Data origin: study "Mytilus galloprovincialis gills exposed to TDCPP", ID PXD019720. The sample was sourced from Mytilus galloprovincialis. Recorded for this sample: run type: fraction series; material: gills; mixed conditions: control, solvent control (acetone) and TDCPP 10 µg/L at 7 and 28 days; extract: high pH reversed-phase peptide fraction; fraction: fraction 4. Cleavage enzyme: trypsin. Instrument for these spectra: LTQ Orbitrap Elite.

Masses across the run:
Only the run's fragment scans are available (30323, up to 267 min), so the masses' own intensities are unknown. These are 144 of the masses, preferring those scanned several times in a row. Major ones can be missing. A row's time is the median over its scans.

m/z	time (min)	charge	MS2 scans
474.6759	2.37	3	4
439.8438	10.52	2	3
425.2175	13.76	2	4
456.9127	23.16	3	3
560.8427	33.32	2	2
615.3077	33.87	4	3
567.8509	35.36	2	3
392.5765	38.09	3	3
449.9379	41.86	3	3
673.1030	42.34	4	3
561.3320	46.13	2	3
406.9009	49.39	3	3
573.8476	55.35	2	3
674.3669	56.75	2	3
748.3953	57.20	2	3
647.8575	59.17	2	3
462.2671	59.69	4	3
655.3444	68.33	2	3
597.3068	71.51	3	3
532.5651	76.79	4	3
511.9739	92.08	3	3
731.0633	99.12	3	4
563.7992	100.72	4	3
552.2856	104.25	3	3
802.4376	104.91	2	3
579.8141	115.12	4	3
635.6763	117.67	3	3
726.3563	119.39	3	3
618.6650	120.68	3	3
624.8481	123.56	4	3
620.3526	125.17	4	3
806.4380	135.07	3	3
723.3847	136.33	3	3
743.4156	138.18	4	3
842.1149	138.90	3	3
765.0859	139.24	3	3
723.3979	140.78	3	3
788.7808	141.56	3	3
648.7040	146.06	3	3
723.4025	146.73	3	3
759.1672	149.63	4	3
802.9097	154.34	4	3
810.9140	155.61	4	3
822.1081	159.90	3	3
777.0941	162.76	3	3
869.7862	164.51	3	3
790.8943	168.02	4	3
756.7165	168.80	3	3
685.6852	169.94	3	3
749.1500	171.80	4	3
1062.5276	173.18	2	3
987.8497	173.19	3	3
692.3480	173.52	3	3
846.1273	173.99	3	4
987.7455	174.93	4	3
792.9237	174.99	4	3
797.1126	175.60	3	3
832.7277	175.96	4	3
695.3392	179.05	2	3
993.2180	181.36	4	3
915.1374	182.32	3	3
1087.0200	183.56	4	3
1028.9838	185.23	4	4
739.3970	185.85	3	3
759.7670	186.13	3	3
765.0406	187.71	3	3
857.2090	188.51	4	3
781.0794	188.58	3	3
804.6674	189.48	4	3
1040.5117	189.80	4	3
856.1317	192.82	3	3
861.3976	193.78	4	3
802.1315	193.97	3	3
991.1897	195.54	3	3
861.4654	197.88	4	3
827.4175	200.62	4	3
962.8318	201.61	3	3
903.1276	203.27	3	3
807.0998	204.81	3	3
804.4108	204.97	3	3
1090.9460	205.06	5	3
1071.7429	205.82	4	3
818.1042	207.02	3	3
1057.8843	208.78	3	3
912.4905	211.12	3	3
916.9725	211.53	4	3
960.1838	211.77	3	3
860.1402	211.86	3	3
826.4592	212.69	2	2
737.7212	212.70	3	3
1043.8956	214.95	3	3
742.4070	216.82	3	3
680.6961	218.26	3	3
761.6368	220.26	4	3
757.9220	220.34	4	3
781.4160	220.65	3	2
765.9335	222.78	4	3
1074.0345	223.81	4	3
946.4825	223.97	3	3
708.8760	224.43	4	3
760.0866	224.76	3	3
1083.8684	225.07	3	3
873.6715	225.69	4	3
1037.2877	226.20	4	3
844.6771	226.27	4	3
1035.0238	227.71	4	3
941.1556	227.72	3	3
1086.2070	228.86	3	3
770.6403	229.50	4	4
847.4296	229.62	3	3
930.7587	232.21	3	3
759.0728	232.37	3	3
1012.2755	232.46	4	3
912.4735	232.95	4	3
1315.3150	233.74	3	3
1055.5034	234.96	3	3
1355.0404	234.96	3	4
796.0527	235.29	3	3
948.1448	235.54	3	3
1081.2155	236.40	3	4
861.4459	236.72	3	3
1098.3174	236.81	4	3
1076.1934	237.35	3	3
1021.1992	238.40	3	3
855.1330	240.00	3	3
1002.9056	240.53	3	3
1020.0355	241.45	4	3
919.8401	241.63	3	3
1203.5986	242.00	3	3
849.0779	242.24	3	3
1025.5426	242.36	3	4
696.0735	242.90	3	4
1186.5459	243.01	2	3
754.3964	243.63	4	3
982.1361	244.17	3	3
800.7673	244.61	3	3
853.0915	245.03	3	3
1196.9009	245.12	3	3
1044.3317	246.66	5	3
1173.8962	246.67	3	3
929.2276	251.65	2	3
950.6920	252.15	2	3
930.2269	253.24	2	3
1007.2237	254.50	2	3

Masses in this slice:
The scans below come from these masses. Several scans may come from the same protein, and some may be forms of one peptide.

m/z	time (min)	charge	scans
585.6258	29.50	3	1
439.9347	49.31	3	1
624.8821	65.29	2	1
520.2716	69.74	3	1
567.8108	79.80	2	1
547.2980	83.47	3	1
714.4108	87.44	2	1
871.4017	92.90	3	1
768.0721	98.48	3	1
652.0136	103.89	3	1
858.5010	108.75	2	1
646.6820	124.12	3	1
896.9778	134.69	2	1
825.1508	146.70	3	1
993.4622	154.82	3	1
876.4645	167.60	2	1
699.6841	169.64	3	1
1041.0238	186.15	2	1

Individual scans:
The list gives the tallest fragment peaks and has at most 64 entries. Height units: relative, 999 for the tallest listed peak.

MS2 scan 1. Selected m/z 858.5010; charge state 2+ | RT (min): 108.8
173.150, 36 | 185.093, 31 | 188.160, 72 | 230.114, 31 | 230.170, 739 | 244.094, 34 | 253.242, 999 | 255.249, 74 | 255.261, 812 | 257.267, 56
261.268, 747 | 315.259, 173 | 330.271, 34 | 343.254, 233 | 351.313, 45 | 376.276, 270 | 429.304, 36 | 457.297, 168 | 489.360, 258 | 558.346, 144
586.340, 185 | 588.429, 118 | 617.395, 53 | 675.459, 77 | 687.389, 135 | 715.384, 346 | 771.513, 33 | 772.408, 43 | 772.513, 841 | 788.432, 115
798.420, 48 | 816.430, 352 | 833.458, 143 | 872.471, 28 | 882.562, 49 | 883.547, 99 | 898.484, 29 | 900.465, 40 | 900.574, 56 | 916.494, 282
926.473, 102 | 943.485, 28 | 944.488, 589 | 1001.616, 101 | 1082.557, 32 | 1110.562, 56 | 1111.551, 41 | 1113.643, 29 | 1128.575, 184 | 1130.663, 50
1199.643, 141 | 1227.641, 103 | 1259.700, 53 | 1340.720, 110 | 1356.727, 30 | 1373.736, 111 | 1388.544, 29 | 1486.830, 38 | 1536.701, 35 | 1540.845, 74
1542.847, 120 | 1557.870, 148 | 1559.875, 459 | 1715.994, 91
Matched peaks:
y5	772.513
intact tag	230.170
b6	944.488
b5	816.430
b4	715.384
a6	916.494
y1	376.276
y2	489.360
b1	343.254
b3	586.340
b8	1128.575
a1	315.259
b2	457.297
a3	558.346
a9	1199.643
a4	687.389
y3	588.429
a5	788.432
y10	1373.736
b10	1340.720
b9	1227.641
b6-H2O	926.473
y7	1001.616
y6-NH3	883.547
p	1715.994
y4	675.459
y6	900.574
b8-H2O	1110.562
y9	1259.700
y8	1130.663
y6-H2O	882.562
b5-H2O	798.420
b8-NH3	1111.551
a2	429.304
internal-NE	244.094
internal-TQ	230.114
internal-PS	185.093
y10-NH3	1356.727
y8-NH3	1113.643
Proposed sequence: (tmt)-LNEETQPSVLK(tmt), probability 99%

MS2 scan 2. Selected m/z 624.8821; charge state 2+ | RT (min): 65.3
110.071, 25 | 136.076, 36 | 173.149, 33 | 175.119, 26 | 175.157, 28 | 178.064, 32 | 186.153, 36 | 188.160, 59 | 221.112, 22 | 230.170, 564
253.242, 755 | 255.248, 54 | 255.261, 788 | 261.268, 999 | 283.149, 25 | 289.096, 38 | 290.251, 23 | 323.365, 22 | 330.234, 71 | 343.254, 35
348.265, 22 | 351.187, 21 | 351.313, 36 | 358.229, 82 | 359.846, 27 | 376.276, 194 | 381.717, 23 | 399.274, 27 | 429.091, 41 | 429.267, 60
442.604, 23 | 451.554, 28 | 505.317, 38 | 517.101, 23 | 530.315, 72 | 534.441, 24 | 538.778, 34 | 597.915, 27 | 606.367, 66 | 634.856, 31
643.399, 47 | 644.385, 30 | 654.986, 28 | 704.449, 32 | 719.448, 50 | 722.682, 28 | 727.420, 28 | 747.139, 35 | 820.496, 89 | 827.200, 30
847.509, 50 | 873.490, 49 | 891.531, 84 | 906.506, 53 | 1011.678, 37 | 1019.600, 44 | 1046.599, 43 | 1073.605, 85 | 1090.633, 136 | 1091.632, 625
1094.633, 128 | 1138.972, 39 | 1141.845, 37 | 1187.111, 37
Matched peaks:
intact tag	230.170
y1	376.276
y5	820.496
y6	891.531
b1	358.229
b3	530.315
a1	330.234
y3	606.367
b2	429.267
y4	719.448
b6	873.490
b4	643.399
y2	505.317
b5-NH3	727.420
Proposed sequence: (tmt)-QATLTEK(tmt), probability 90%

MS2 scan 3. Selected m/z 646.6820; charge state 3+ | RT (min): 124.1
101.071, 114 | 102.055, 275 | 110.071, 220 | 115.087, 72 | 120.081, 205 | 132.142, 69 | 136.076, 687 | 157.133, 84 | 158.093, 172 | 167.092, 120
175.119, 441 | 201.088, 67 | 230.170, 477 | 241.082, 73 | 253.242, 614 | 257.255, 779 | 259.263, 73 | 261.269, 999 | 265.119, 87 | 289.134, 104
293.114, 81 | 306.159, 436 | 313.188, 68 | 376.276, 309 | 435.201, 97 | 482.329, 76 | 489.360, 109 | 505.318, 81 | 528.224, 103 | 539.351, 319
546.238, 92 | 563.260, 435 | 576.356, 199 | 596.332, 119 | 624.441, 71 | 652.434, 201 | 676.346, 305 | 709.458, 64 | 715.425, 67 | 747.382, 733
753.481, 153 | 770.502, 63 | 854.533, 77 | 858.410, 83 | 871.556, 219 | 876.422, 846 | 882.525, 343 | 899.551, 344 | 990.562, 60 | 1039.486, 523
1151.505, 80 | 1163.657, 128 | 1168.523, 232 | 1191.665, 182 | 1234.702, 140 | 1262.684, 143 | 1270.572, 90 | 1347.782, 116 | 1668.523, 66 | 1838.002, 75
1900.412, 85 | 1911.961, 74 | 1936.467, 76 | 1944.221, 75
Matched peaks:
y7	876.422
y6	747.382
Y immonium	136.076
y8	1039.486
intact tag	230.170
y1	175.119
y2	306.159
y4	563.260
b6	899.551
b6-NH3	882.525
b3-NH3	539.351
y5	676.346
E immonium	102.055
y9	1168.523
a6	871.556
b4-NH3	652.434
b8	1191.665
y1-NH3	158.093
b5-NH3	753.481
b9	1262.684
a9	1234.702
a8	1163.657
b8²⁺	596.332
Q immonium	101.071
y2-NH3	289.134
y3	435.201
y4-NH3	546.238
internal-EY-CO	265.119
y7-H2O	858.410
internal-EY	293.114
y9-NH3	1151.505
b2-NH3	482.329
internal-AIQ	313.188
internal-EA	201.088
b5	770.502
Proposed sequence: (tmt)-RLGLTEYEAIQEMR, probability 99%

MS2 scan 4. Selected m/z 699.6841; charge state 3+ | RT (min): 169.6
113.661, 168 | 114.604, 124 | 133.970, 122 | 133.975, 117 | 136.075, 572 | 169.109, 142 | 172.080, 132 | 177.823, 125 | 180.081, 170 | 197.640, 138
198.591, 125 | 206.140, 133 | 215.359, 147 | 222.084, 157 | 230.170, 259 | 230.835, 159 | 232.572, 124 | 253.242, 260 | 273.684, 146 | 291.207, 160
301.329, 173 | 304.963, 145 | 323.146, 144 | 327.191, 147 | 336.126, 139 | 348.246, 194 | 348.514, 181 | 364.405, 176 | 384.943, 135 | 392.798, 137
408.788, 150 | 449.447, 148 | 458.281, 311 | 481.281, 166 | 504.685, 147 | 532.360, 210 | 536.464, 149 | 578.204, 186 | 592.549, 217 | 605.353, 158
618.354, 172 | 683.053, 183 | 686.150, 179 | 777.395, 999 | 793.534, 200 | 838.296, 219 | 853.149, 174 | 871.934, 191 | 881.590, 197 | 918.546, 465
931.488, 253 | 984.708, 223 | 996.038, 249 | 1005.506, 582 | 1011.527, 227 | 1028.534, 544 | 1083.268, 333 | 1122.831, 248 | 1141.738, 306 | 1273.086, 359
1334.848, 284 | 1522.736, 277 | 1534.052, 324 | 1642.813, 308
Matched peaks:
b5	777.395
b7	1005.506
y10-CH4SO	1028.534
b2	458.281
intact tag	230.170
y9-CH4SO	931.488
b3	605.353
Proposed sequence: (tmt)-LDFGDIDPSGEM(ox)IVSTR, probability 90%

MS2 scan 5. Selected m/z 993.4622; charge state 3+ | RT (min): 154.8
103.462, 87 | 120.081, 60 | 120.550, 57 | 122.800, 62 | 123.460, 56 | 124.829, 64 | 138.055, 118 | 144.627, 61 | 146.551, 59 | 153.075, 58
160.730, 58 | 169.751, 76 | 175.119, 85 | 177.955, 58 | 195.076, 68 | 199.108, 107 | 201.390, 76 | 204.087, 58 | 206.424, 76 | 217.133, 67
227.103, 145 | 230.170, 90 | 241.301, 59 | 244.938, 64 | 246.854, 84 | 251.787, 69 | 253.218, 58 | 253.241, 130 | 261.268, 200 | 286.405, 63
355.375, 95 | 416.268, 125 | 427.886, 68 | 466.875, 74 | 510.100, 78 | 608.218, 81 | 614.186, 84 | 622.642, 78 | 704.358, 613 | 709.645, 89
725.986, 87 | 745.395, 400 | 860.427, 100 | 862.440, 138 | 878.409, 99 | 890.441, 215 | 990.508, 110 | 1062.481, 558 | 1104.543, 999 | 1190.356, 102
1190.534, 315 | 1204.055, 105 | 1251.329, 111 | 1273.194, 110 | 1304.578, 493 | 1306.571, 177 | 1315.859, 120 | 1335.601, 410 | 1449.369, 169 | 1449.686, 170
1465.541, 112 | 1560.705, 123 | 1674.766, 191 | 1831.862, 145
Matched peaks:
y9	1104.543
b4	704.358
b7	1062.481
b9	1304.578
y11	1335.601
y6	745.395
b8	1190.534
b5	890.441
y14	1674.766
internal-PE	227.103
a5	862.440
b2	416.268
y13-NH3	1560.705
internal-PE-CO	199.108
y7	860.427
intact tag	230.170
y1	175.119
F immonium	120.081
Proposed sequence: (tmt)-SVC(cam)QWGDQNPELC(cam)APFDQNSQLR, probability 99%

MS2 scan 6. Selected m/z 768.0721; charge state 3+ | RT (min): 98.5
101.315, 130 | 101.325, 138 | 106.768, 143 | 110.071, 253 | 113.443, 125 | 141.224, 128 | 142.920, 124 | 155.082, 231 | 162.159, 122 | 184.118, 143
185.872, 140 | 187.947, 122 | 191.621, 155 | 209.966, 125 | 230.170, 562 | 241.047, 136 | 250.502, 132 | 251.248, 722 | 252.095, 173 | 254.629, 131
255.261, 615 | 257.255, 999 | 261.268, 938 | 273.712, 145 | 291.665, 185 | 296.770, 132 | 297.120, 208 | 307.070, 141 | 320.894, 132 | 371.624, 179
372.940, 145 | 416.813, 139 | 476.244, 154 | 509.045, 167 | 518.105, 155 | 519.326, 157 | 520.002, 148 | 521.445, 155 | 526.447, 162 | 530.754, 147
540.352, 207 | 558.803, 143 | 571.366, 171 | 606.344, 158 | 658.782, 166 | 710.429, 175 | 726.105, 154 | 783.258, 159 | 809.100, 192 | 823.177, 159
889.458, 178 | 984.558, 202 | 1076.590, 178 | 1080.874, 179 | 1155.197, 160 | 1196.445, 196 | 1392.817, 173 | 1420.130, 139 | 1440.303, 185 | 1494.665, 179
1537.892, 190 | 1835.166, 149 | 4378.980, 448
Matched peaks: -
Proposed sequence: none found

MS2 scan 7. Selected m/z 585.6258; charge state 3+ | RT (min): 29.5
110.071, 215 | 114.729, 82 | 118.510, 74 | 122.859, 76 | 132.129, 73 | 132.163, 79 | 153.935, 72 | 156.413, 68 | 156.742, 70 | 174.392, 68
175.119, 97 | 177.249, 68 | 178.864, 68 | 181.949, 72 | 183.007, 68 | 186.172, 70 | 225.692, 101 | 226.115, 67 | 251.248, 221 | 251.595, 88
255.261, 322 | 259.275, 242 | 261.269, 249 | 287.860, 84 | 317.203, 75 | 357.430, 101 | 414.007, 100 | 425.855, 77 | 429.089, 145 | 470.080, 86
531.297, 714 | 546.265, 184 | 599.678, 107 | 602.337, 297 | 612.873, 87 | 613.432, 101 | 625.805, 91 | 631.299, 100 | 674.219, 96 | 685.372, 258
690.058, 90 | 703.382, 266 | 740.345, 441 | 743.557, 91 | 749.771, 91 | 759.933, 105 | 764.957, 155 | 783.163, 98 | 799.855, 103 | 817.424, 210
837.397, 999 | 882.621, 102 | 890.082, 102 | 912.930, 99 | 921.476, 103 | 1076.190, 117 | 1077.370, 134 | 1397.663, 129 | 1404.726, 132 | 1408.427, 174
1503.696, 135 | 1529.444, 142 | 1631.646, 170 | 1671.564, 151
Matched peaks:
y7	837.397
b3	531.297
y6	740.345
b4	602.337
b5	703.382
b5-H2O	685.372
H immonium	110.071
b6	817.424
y4	546.265
y1	175.119
b1	317.203
Proposed sequence: (tmt)-SVDATNTPGHQNER, probability 99%

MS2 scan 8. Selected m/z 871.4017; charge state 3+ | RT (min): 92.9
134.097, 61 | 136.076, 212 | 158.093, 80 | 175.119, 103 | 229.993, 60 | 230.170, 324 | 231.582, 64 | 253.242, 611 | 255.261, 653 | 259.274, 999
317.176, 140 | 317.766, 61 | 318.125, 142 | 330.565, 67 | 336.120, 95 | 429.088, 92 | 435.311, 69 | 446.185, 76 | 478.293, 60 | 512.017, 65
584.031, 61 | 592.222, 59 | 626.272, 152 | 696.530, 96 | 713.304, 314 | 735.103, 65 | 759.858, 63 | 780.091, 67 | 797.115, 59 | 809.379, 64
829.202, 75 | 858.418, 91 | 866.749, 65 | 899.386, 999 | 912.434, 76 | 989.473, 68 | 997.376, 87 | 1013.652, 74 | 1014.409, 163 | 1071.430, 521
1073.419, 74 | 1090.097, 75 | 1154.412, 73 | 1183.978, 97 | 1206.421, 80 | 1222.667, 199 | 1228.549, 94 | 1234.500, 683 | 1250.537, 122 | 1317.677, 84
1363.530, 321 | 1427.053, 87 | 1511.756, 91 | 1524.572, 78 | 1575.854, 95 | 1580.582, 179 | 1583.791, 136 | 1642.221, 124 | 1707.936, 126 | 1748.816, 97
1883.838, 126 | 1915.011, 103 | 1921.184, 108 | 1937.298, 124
Matched peaks:
y6	899.386
y9	1234.500
y8	1071.430
intact tag	230.170
y10	1363.530
y5	713.304
Y immonium	136.076
y12	1580.582
y7	1014.409
y4	626.272
y2-NH3	318.125
y1	175.119
internal-YGD	336.120
y7-NH3	997.376
y1-NH3	158.093
y3-NH3	446.185
Proposed sequence: (tmt)-K(tmt)TENTGC(cam)EYGDWSYQC(cam)R, probability 99%

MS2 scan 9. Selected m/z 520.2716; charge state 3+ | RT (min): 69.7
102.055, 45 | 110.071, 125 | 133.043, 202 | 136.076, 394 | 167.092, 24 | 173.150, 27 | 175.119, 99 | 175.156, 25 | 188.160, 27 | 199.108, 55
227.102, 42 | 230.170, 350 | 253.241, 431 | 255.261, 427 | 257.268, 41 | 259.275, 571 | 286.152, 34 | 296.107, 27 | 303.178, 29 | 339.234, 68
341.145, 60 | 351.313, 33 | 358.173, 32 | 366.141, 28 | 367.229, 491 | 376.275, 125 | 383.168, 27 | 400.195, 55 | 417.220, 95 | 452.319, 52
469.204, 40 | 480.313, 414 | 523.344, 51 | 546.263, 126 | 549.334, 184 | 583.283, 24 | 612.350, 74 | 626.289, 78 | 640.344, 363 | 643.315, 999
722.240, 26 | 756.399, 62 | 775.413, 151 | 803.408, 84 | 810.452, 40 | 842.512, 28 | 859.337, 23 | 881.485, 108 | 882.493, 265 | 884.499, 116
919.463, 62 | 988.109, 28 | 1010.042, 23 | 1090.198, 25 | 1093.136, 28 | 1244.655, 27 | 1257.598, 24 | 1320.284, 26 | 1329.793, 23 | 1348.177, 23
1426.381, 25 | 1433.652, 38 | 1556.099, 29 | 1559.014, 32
Matched peaks:
y5	643.315
b1	367.229
b2	480.313
Y immonium	136.076
b3	640.344
intact tag	230.170
C(cam) immonium	133.043
a4	775.413
y4	546.263
H immonium	110.071
y1	175.119
y3	417.220
b4	803.408
y5-NH3	626.289
a3	612.350
a1	339.234
y6	756.399
y7	919.463
internal-PEN	341.145
y3-NH3	400.195
internal-PE-CO	199.108
a2	452.319
E immonium	102.055
internal-PE	227.102
internal-PENQ	469.204
y2-NH3	286.152
y2	303.178
Proposed sequence: (tmt)-HLC(cam)YLPENQR, probability 99%

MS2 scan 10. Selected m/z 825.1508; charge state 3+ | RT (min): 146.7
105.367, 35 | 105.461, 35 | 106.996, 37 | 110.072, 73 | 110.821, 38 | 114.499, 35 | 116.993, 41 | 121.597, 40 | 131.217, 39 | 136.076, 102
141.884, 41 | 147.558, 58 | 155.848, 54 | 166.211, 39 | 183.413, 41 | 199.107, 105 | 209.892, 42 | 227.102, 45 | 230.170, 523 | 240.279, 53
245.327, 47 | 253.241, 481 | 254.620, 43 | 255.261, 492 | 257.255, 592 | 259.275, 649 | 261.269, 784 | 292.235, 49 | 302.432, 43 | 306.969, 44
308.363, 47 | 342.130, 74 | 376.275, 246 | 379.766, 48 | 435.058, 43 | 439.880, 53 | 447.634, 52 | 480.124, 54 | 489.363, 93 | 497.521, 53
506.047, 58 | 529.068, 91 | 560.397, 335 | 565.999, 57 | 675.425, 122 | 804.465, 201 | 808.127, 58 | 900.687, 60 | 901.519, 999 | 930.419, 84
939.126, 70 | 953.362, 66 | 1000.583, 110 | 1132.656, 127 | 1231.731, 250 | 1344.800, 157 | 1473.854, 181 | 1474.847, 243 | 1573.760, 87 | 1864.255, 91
Matched peaks:
y6	901.519
intact tag	230.170
y3	560.397
b7	1231.731
y1	376.275
b9+i	1474.847
y5	804.465
b9	1473.854
b8	1344.800
b6	1132.656
y4	675.425
y7	1000.583
y2	489.363
internal-PED	342.130
Proposed sequence: (tmt)-SLK(tmt)ESEVLEVPEDALK(tmt), probability 99%

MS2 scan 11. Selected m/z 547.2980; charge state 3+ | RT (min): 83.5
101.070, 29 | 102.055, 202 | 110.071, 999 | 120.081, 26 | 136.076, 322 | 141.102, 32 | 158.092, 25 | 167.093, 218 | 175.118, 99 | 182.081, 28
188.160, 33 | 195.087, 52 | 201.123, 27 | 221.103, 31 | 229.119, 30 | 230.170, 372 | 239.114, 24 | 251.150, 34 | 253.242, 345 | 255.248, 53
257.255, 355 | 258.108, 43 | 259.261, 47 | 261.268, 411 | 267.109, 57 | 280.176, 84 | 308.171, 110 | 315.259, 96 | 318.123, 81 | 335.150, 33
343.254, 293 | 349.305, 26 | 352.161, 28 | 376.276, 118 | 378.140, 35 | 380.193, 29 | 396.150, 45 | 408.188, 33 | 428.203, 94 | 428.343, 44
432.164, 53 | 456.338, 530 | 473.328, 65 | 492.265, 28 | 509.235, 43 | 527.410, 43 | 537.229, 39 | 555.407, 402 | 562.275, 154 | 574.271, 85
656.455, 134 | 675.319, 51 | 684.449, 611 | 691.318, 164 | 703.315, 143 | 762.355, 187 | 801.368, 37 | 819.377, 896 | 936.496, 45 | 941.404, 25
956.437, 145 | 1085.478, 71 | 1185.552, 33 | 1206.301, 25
Matched peaks:
H immonium	110.071
y7	819.377
b4	684.449
b2	456.338
b3	555.407
intact tag	230.170
b1	343.254
internal-HG-CO	167.093
E immonium	102.055
y6	762.355
y5	691.318
y4	562.275
y8	956.437
a4	656.455
y1	175.118
a1	315.259
y2-NH3	318.123
y9	1085.478
internal-EH	267.109
y3-NH3	432.164
internal-HG	195.087
a2	428.343
a3	527.410
internal-GAE	258.108
y7-H2O	801.368
y2	335.150
internal-VE	229.119
internal-VE-CO	201.123
y1-NH3	158.092
internal-EH-CO	239.114
Proposed sequence: (tmt)-ILVEHGAELNC(cam)R, probability 99%

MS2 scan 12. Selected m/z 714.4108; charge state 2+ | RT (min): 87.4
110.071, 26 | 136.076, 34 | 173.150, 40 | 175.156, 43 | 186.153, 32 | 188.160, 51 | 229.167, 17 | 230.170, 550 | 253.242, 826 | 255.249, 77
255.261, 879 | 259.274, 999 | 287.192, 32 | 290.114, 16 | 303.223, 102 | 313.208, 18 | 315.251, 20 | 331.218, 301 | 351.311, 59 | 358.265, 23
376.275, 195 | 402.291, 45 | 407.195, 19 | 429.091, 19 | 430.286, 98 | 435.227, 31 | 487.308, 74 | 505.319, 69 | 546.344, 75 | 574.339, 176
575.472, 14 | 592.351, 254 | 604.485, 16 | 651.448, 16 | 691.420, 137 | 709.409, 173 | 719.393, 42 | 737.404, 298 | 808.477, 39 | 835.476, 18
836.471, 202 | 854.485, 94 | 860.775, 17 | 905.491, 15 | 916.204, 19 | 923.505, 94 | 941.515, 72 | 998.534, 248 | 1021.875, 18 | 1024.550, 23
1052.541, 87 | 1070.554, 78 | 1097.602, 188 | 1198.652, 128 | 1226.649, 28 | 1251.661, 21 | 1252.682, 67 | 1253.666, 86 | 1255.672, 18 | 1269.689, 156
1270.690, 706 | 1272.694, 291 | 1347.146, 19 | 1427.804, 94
Matched peaks:
intact tag	230.170
b1	331.218
b5	737.404
y3	592.351
y7	998.534
b6	836.471
y1	376.275
y8	1097.602
b4	574.339
a5	709.409
y4	691.420
a1	303.223
b2	430.286
b7	923.505
y5	854.485
b8	1052.541
a4	546.344
b3	487.308
y6	941.515
y2	505.319
a2	402.291
b5-H2O	719.393
a6	808.477
Y immonium	136.076
a8	1024.550
y1-H2O	358.265
internal-VGSY	407.195
b7-H2O	905.491
Proposed sequence: (tmt)-TVGSYVSEK(tmt), probability 99%

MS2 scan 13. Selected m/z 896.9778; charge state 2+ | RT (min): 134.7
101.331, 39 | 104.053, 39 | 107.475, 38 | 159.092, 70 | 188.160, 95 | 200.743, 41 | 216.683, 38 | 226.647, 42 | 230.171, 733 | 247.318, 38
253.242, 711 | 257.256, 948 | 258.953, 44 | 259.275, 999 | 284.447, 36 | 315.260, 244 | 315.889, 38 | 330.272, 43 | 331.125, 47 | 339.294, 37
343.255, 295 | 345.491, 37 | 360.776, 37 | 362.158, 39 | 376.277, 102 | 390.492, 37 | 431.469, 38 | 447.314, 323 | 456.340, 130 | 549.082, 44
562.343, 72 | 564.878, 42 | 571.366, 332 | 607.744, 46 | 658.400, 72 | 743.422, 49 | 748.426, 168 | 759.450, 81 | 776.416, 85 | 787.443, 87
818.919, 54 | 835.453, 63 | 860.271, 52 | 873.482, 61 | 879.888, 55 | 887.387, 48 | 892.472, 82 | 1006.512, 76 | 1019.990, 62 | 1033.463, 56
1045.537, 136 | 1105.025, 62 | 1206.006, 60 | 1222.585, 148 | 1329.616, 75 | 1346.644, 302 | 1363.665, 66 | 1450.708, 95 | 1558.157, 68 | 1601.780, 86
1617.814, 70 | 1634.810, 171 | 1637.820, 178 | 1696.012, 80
Matched peaks:
intact tag	230.171
b3	571.366
y2	447.314
b10	1346.644
b1	343.255
a1	315.260
y4	748.426
y9	1222.585
b8	1045.537
b2	456.340
y1	376.277
y11	1450.708
b5	787.443
y6	892.472
a5	759.450
y7	1006.512
b10-NH3	1329.616
y3	562.343
b4	658.400
W immonium	159.092
y5	835.453
internal-SEN	331.125
Proposed sequence: (tmt)-LLDSENGSWDAK(tmt), probability 99%

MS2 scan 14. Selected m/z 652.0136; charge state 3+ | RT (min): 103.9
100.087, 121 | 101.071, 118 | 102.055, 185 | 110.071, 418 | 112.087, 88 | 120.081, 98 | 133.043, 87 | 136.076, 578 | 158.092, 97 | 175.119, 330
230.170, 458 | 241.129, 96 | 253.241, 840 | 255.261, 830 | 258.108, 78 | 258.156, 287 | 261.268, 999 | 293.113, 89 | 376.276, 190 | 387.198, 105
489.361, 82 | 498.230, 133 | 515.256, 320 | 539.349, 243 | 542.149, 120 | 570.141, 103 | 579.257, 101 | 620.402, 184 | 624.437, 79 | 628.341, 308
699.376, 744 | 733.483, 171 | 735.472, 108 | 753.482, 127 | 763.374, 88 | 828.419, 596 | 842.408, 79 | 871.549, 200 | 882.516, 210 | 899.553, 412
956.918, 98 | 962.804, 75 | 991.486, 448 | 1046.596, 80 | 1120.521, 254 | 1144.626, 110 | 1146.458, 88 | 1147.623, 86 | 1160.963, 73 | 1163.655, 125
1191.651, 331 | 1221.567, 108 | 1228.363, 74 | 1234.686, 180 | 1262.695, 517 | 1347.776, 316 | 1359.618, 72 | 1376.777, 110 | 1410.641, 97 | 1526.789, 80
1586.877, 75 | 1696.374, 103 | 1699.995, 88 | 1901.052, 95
Against scan 3, the neutral mass is about 15.99 Da heavier. Shared peaks include scan 3's b6, b8, b9 and y1. Shifted by that mass: scan 3's y4 to 579.257, y6 to 763.374.
Matched peaks:
y6-CH4SO	699.376
y7-CH4SO	828.419
Y immonium	136.076
b9	1262.695
intact tag	230.170
y8-CH4SO	991.486
b6	899.553
b8	1191.651
y1	175.119
y4-CH4SO	515.256
y5-CH4SO	628.341
y2-CH4SO	258.156
y9-CH4SO	1120.521
b3-NH3	539.349
b6-NH3	882.516
E immonium	102.055
b5-NH3	753.482
a8	1163.655
Q immonium	101.071
y10-CH4SO	1221.567
y3-CH4SO	387.198
y4	579.257
y1-NH3	158.092
R-NH3 immonium	112.087
y6	763.374
Proposed sequence: (tmt)-RLGLTEYEAIQEM(ox)R, probability 90%

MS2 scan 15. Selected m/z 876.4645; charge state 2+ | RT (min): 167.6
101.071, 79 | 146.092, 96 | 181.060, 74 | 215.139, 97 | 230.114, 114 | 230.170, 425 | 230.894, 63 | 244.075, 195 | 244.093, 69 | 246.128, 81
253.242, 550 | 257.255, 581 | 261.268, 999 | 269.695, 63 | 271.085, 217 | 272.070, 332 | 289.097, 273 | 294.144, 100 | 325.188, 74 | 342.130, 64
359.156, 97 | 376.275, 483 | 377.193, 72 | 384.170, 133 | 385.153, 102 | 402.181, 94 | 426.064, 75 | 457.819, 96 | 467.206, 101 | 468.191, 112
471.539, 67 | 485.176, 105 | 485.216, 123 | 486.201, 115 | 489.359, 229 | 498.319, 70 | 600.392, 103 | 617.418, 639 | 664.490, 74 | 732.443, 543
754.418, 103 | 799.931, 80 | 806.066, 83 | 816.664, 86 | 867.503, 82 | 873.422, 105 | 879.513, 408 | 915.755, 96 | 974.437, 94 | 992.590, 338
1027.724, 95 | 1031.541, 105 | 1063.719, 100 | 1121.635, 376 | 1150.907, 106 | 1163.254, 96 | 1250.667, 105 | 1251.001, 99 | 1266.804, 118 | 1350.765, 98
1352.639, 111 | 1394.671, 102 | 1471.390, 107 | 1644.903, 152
Matched peaks:
y3	617.418
y4	732.443
y1	376.275
intact tag	230.170
y5	879.513
y7	1121.635
y6	992.590
b2-NH3	272.070
b2	289.097
y2	489.359
b2-H2O	271.085
b3-H2O	384.170
b4-H2O	485.216
b4-NH3	486.201
internal-TQ	230.114
b7	873.422
y3-NH3	600.392
b3-NH3	385.153
y9	1350.765
internal-LT	215.139
internal-TQE	359.156
b3	402.181
a1	101.071
internal-DQ	244.093
Proposed sequence: QC(cam)LTQELFDQLK(tmt), probability 99%

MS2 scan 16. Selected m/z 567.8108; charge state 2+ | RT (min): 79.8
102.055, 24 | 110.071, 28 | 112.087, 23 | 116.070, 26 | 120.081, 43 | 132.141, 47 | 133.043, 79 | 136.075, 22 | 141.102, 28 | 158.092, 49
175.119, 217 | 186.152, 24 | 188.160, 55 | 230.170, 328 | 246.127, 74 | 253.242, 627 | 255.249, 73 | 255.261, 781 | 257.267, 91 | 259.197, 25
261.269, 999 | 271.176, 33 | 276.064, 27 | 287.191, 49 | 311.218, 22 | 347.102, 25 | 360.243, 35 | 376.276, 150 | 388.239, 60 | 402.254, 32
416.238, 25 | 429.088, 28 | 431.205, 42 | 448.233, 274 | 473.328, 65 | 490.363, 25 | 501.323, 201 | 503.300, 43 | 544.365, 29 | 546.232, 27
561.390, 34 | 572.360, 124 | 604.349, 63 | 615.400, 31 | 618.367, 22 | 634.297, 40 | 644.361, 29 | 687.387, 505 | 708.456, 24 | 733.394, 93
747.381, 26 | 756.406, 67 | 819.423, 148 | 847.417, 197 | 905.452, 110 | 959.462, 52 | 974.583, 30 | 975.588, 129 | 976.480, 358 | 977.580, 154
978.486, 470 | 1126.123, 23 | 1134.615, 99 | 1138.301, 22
Matched peaks:
b5	687.387
intact tag	230.170
y3	448.233
y1	175.119
b3	501.323
b6	847.417
a6	819.423
b4	572.360
p	1134.615
C(cam) immonium	133.043
a3	473.328
b2	388.239
y1-NH3	158.092
b1	287.191
y3-NH3	431.205
y5	634.297
a2	360.243
y2-NH3	271.176
a4	544.365
y4-NH3	546.232
y6	747.381
a1	259.197
internal-ADC(cam)	347.102
R-NH3 immonium	112.087
Proposed sequence: (tmt)-GTLADC(cam)IR, probability 99%

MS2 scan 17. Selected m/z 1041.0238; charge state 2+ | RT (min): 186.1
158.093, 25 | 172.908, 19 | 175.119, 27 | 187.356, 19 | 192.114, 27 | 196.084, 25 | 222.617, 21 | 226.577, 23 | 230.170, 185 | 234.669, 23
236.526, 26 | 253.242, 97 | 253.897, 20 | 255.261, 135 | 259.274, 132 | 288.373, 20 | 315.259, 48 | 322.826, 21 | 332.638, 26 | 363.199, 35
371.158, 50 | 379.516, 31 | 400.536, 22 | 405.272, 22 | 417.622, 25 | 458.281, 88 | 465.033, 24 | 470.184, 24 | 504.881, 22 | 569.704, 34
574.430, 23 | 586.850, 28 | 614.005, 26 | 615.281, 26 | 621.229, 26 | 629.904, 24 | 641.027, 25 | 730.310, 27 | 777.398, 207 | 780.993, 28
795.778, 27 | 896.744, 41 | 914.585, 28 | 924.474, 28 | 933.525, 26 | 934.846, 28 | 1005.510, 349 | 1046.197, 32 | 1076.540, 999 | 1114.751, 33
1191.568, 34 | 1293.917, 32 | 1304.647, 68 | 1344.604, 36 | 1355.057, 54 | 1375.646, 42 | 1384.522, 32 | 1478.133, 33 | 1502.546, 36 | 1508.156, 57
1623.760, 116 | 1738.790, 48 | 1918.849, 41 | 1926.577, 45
Relative to scan 4, this peptide measures about 16.00 Da lighter. Recurring here: that scan's b2, b5 and b7.
Matched peaks:
y10	1076.540
b7	1005.510
b5	777.398
intact tag	230.170
y15	1623.760
b2	458.281
y12	1304.647
internal-PSGE	371.158
y16	1738.790
a1	315.259
b11	1375.646
y3	363.199
y11	1191.568
y1	175.119
internal-PSGEMI	615.281
y1-NH3	158.093
Proposed sequence: (tmt)-LDFGDIDPSGEMIVSTR, probability 99%

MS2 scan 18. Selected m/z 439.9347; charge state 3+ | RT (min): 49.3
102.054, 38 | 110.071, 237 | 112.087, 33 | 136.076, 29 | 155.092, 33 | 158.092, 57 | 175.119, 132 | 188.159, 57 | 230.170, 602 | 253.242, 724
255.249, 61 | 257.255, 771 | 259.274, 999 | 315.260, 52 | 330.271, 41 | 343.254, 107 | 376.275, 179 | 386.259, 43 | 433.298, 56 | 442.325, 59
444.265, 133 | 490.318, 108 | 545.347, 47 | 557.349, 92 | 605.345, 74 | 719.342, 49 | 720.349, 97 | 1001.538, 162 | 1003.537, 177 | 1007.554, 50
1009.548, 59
Matched peaks:
intact tag	230.170
y1	376.275
y2	490.318
b1	343.254
b3	557.349
y3	605.345
b2	442.325
a1	315.260
R-NH3 immonium	112.087
Proposed sequence: (tmt)-LVDRDNK(tmt), probability 90%

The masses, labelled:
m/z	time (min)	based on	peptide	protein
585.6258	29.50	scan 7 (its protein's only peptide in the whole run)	(tmt)-SVDATNTPGHQNER	Poly [ADP-ribose] polymerase (A0A8B6DPF3) (rests on one peptide)
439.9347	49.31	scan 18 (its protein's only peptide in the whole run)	(tmt)-LVDRDNK(tmt)	2'-phosphotransferase (A0A8B6FG67) (rests on one peptide)
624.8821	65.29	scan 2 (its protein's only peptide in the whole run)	(tmt)-QATLTEK(tmt)	Numb (A0A8B6DVH1) (rests on one peptide)
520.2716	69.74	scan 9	(tmt)-HLC(cam)YLPENQR	Uncharacterized protein (A0A8B6BS24)
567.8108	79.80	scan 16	(tmt)-GTLADC(cam)IR	Creatine kinase (A0A8B6G3F1)
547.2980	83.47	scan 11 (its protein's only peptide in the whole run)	(tmt)-ILVEHGAELNC(cam)R	Serine/threonine-protein phosphatase 6 regulatory ankyrin repeat subunit A (A0A8B6F7G8) (rests on one peptide)
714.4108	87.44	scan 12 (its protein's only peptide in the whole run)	(tmt)-TVGSYVSEK(tmt)	DUF4476 domain-containing protein (A0A8B6H7A5) (rests on one peptide)
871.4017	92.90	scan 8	(tmt)-K(tmt)TENTGC(cam)EYGDWSYQC(cam)R	Uncharacterized protein (A0A8B6BS24)
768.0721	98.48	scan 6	unknown	-
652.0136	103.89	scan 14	(tmt)-RLGLTEYEAIQEM(ox)R	Creatine kinase (A0A8B6G3F1)
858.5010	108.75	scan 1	(tmt)-LNEETQPSVLK(tmt)	Glutathione S-transferase sigma 2 (J7IEQ6)
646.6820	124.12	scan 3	(tmt)-RLGLTEYEAIQEMR	Creatine kinase (A0A8B6G3F1)
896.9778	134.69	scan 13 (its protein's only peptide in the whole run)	(tmt)-LLDSENGSWDAK(tmt)	Uncharacterized protein (A0A8B6CHE2) (rests on one peptide)
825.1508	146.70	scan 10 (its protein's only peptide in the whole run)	(tmt)-SLK(tmt)ESEVLEVPEDALK(tmt)	La-related protein 1 (A0A8B6CGM4) (rests on one peptide)
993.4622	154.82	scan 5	(tmt)-SVC(cam)QWGDQNPELC(cam)APFDQNSQLR	Uncharacterized protein (A0A8B6BS24)
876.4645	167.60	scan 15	QC(cam)LTQELFDQLK(tmt)	Creatine kinase (A0A8B6G3F1)
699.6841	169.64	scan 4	(tmt)-LDFGDIDPSGEM(ox)IVSTR	Creatine kinase (A0A8B6G3F1)
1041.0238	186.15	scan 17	(tmt)-LDFGDIDPSGEMIVSTR	Creatine kinase (A0A8B6G3F1)

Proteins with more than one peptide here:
- Scans 3, 4, 14, 15, 16 and 17: 4 peptides of Creatine kinase (MGAL_10B039074, A0A8B6G3F1). These scans cover residues 26-37, 45-52, 105-121 and 326-339 of its 341 residues.
- Scans 5, 8 and 9: 3 peptides of Uncharacterized protein (MGAL_10B071617, A0A8B6BS24). These scans cover residues 307-323, 374-383 and 398-420 of its 503 residues.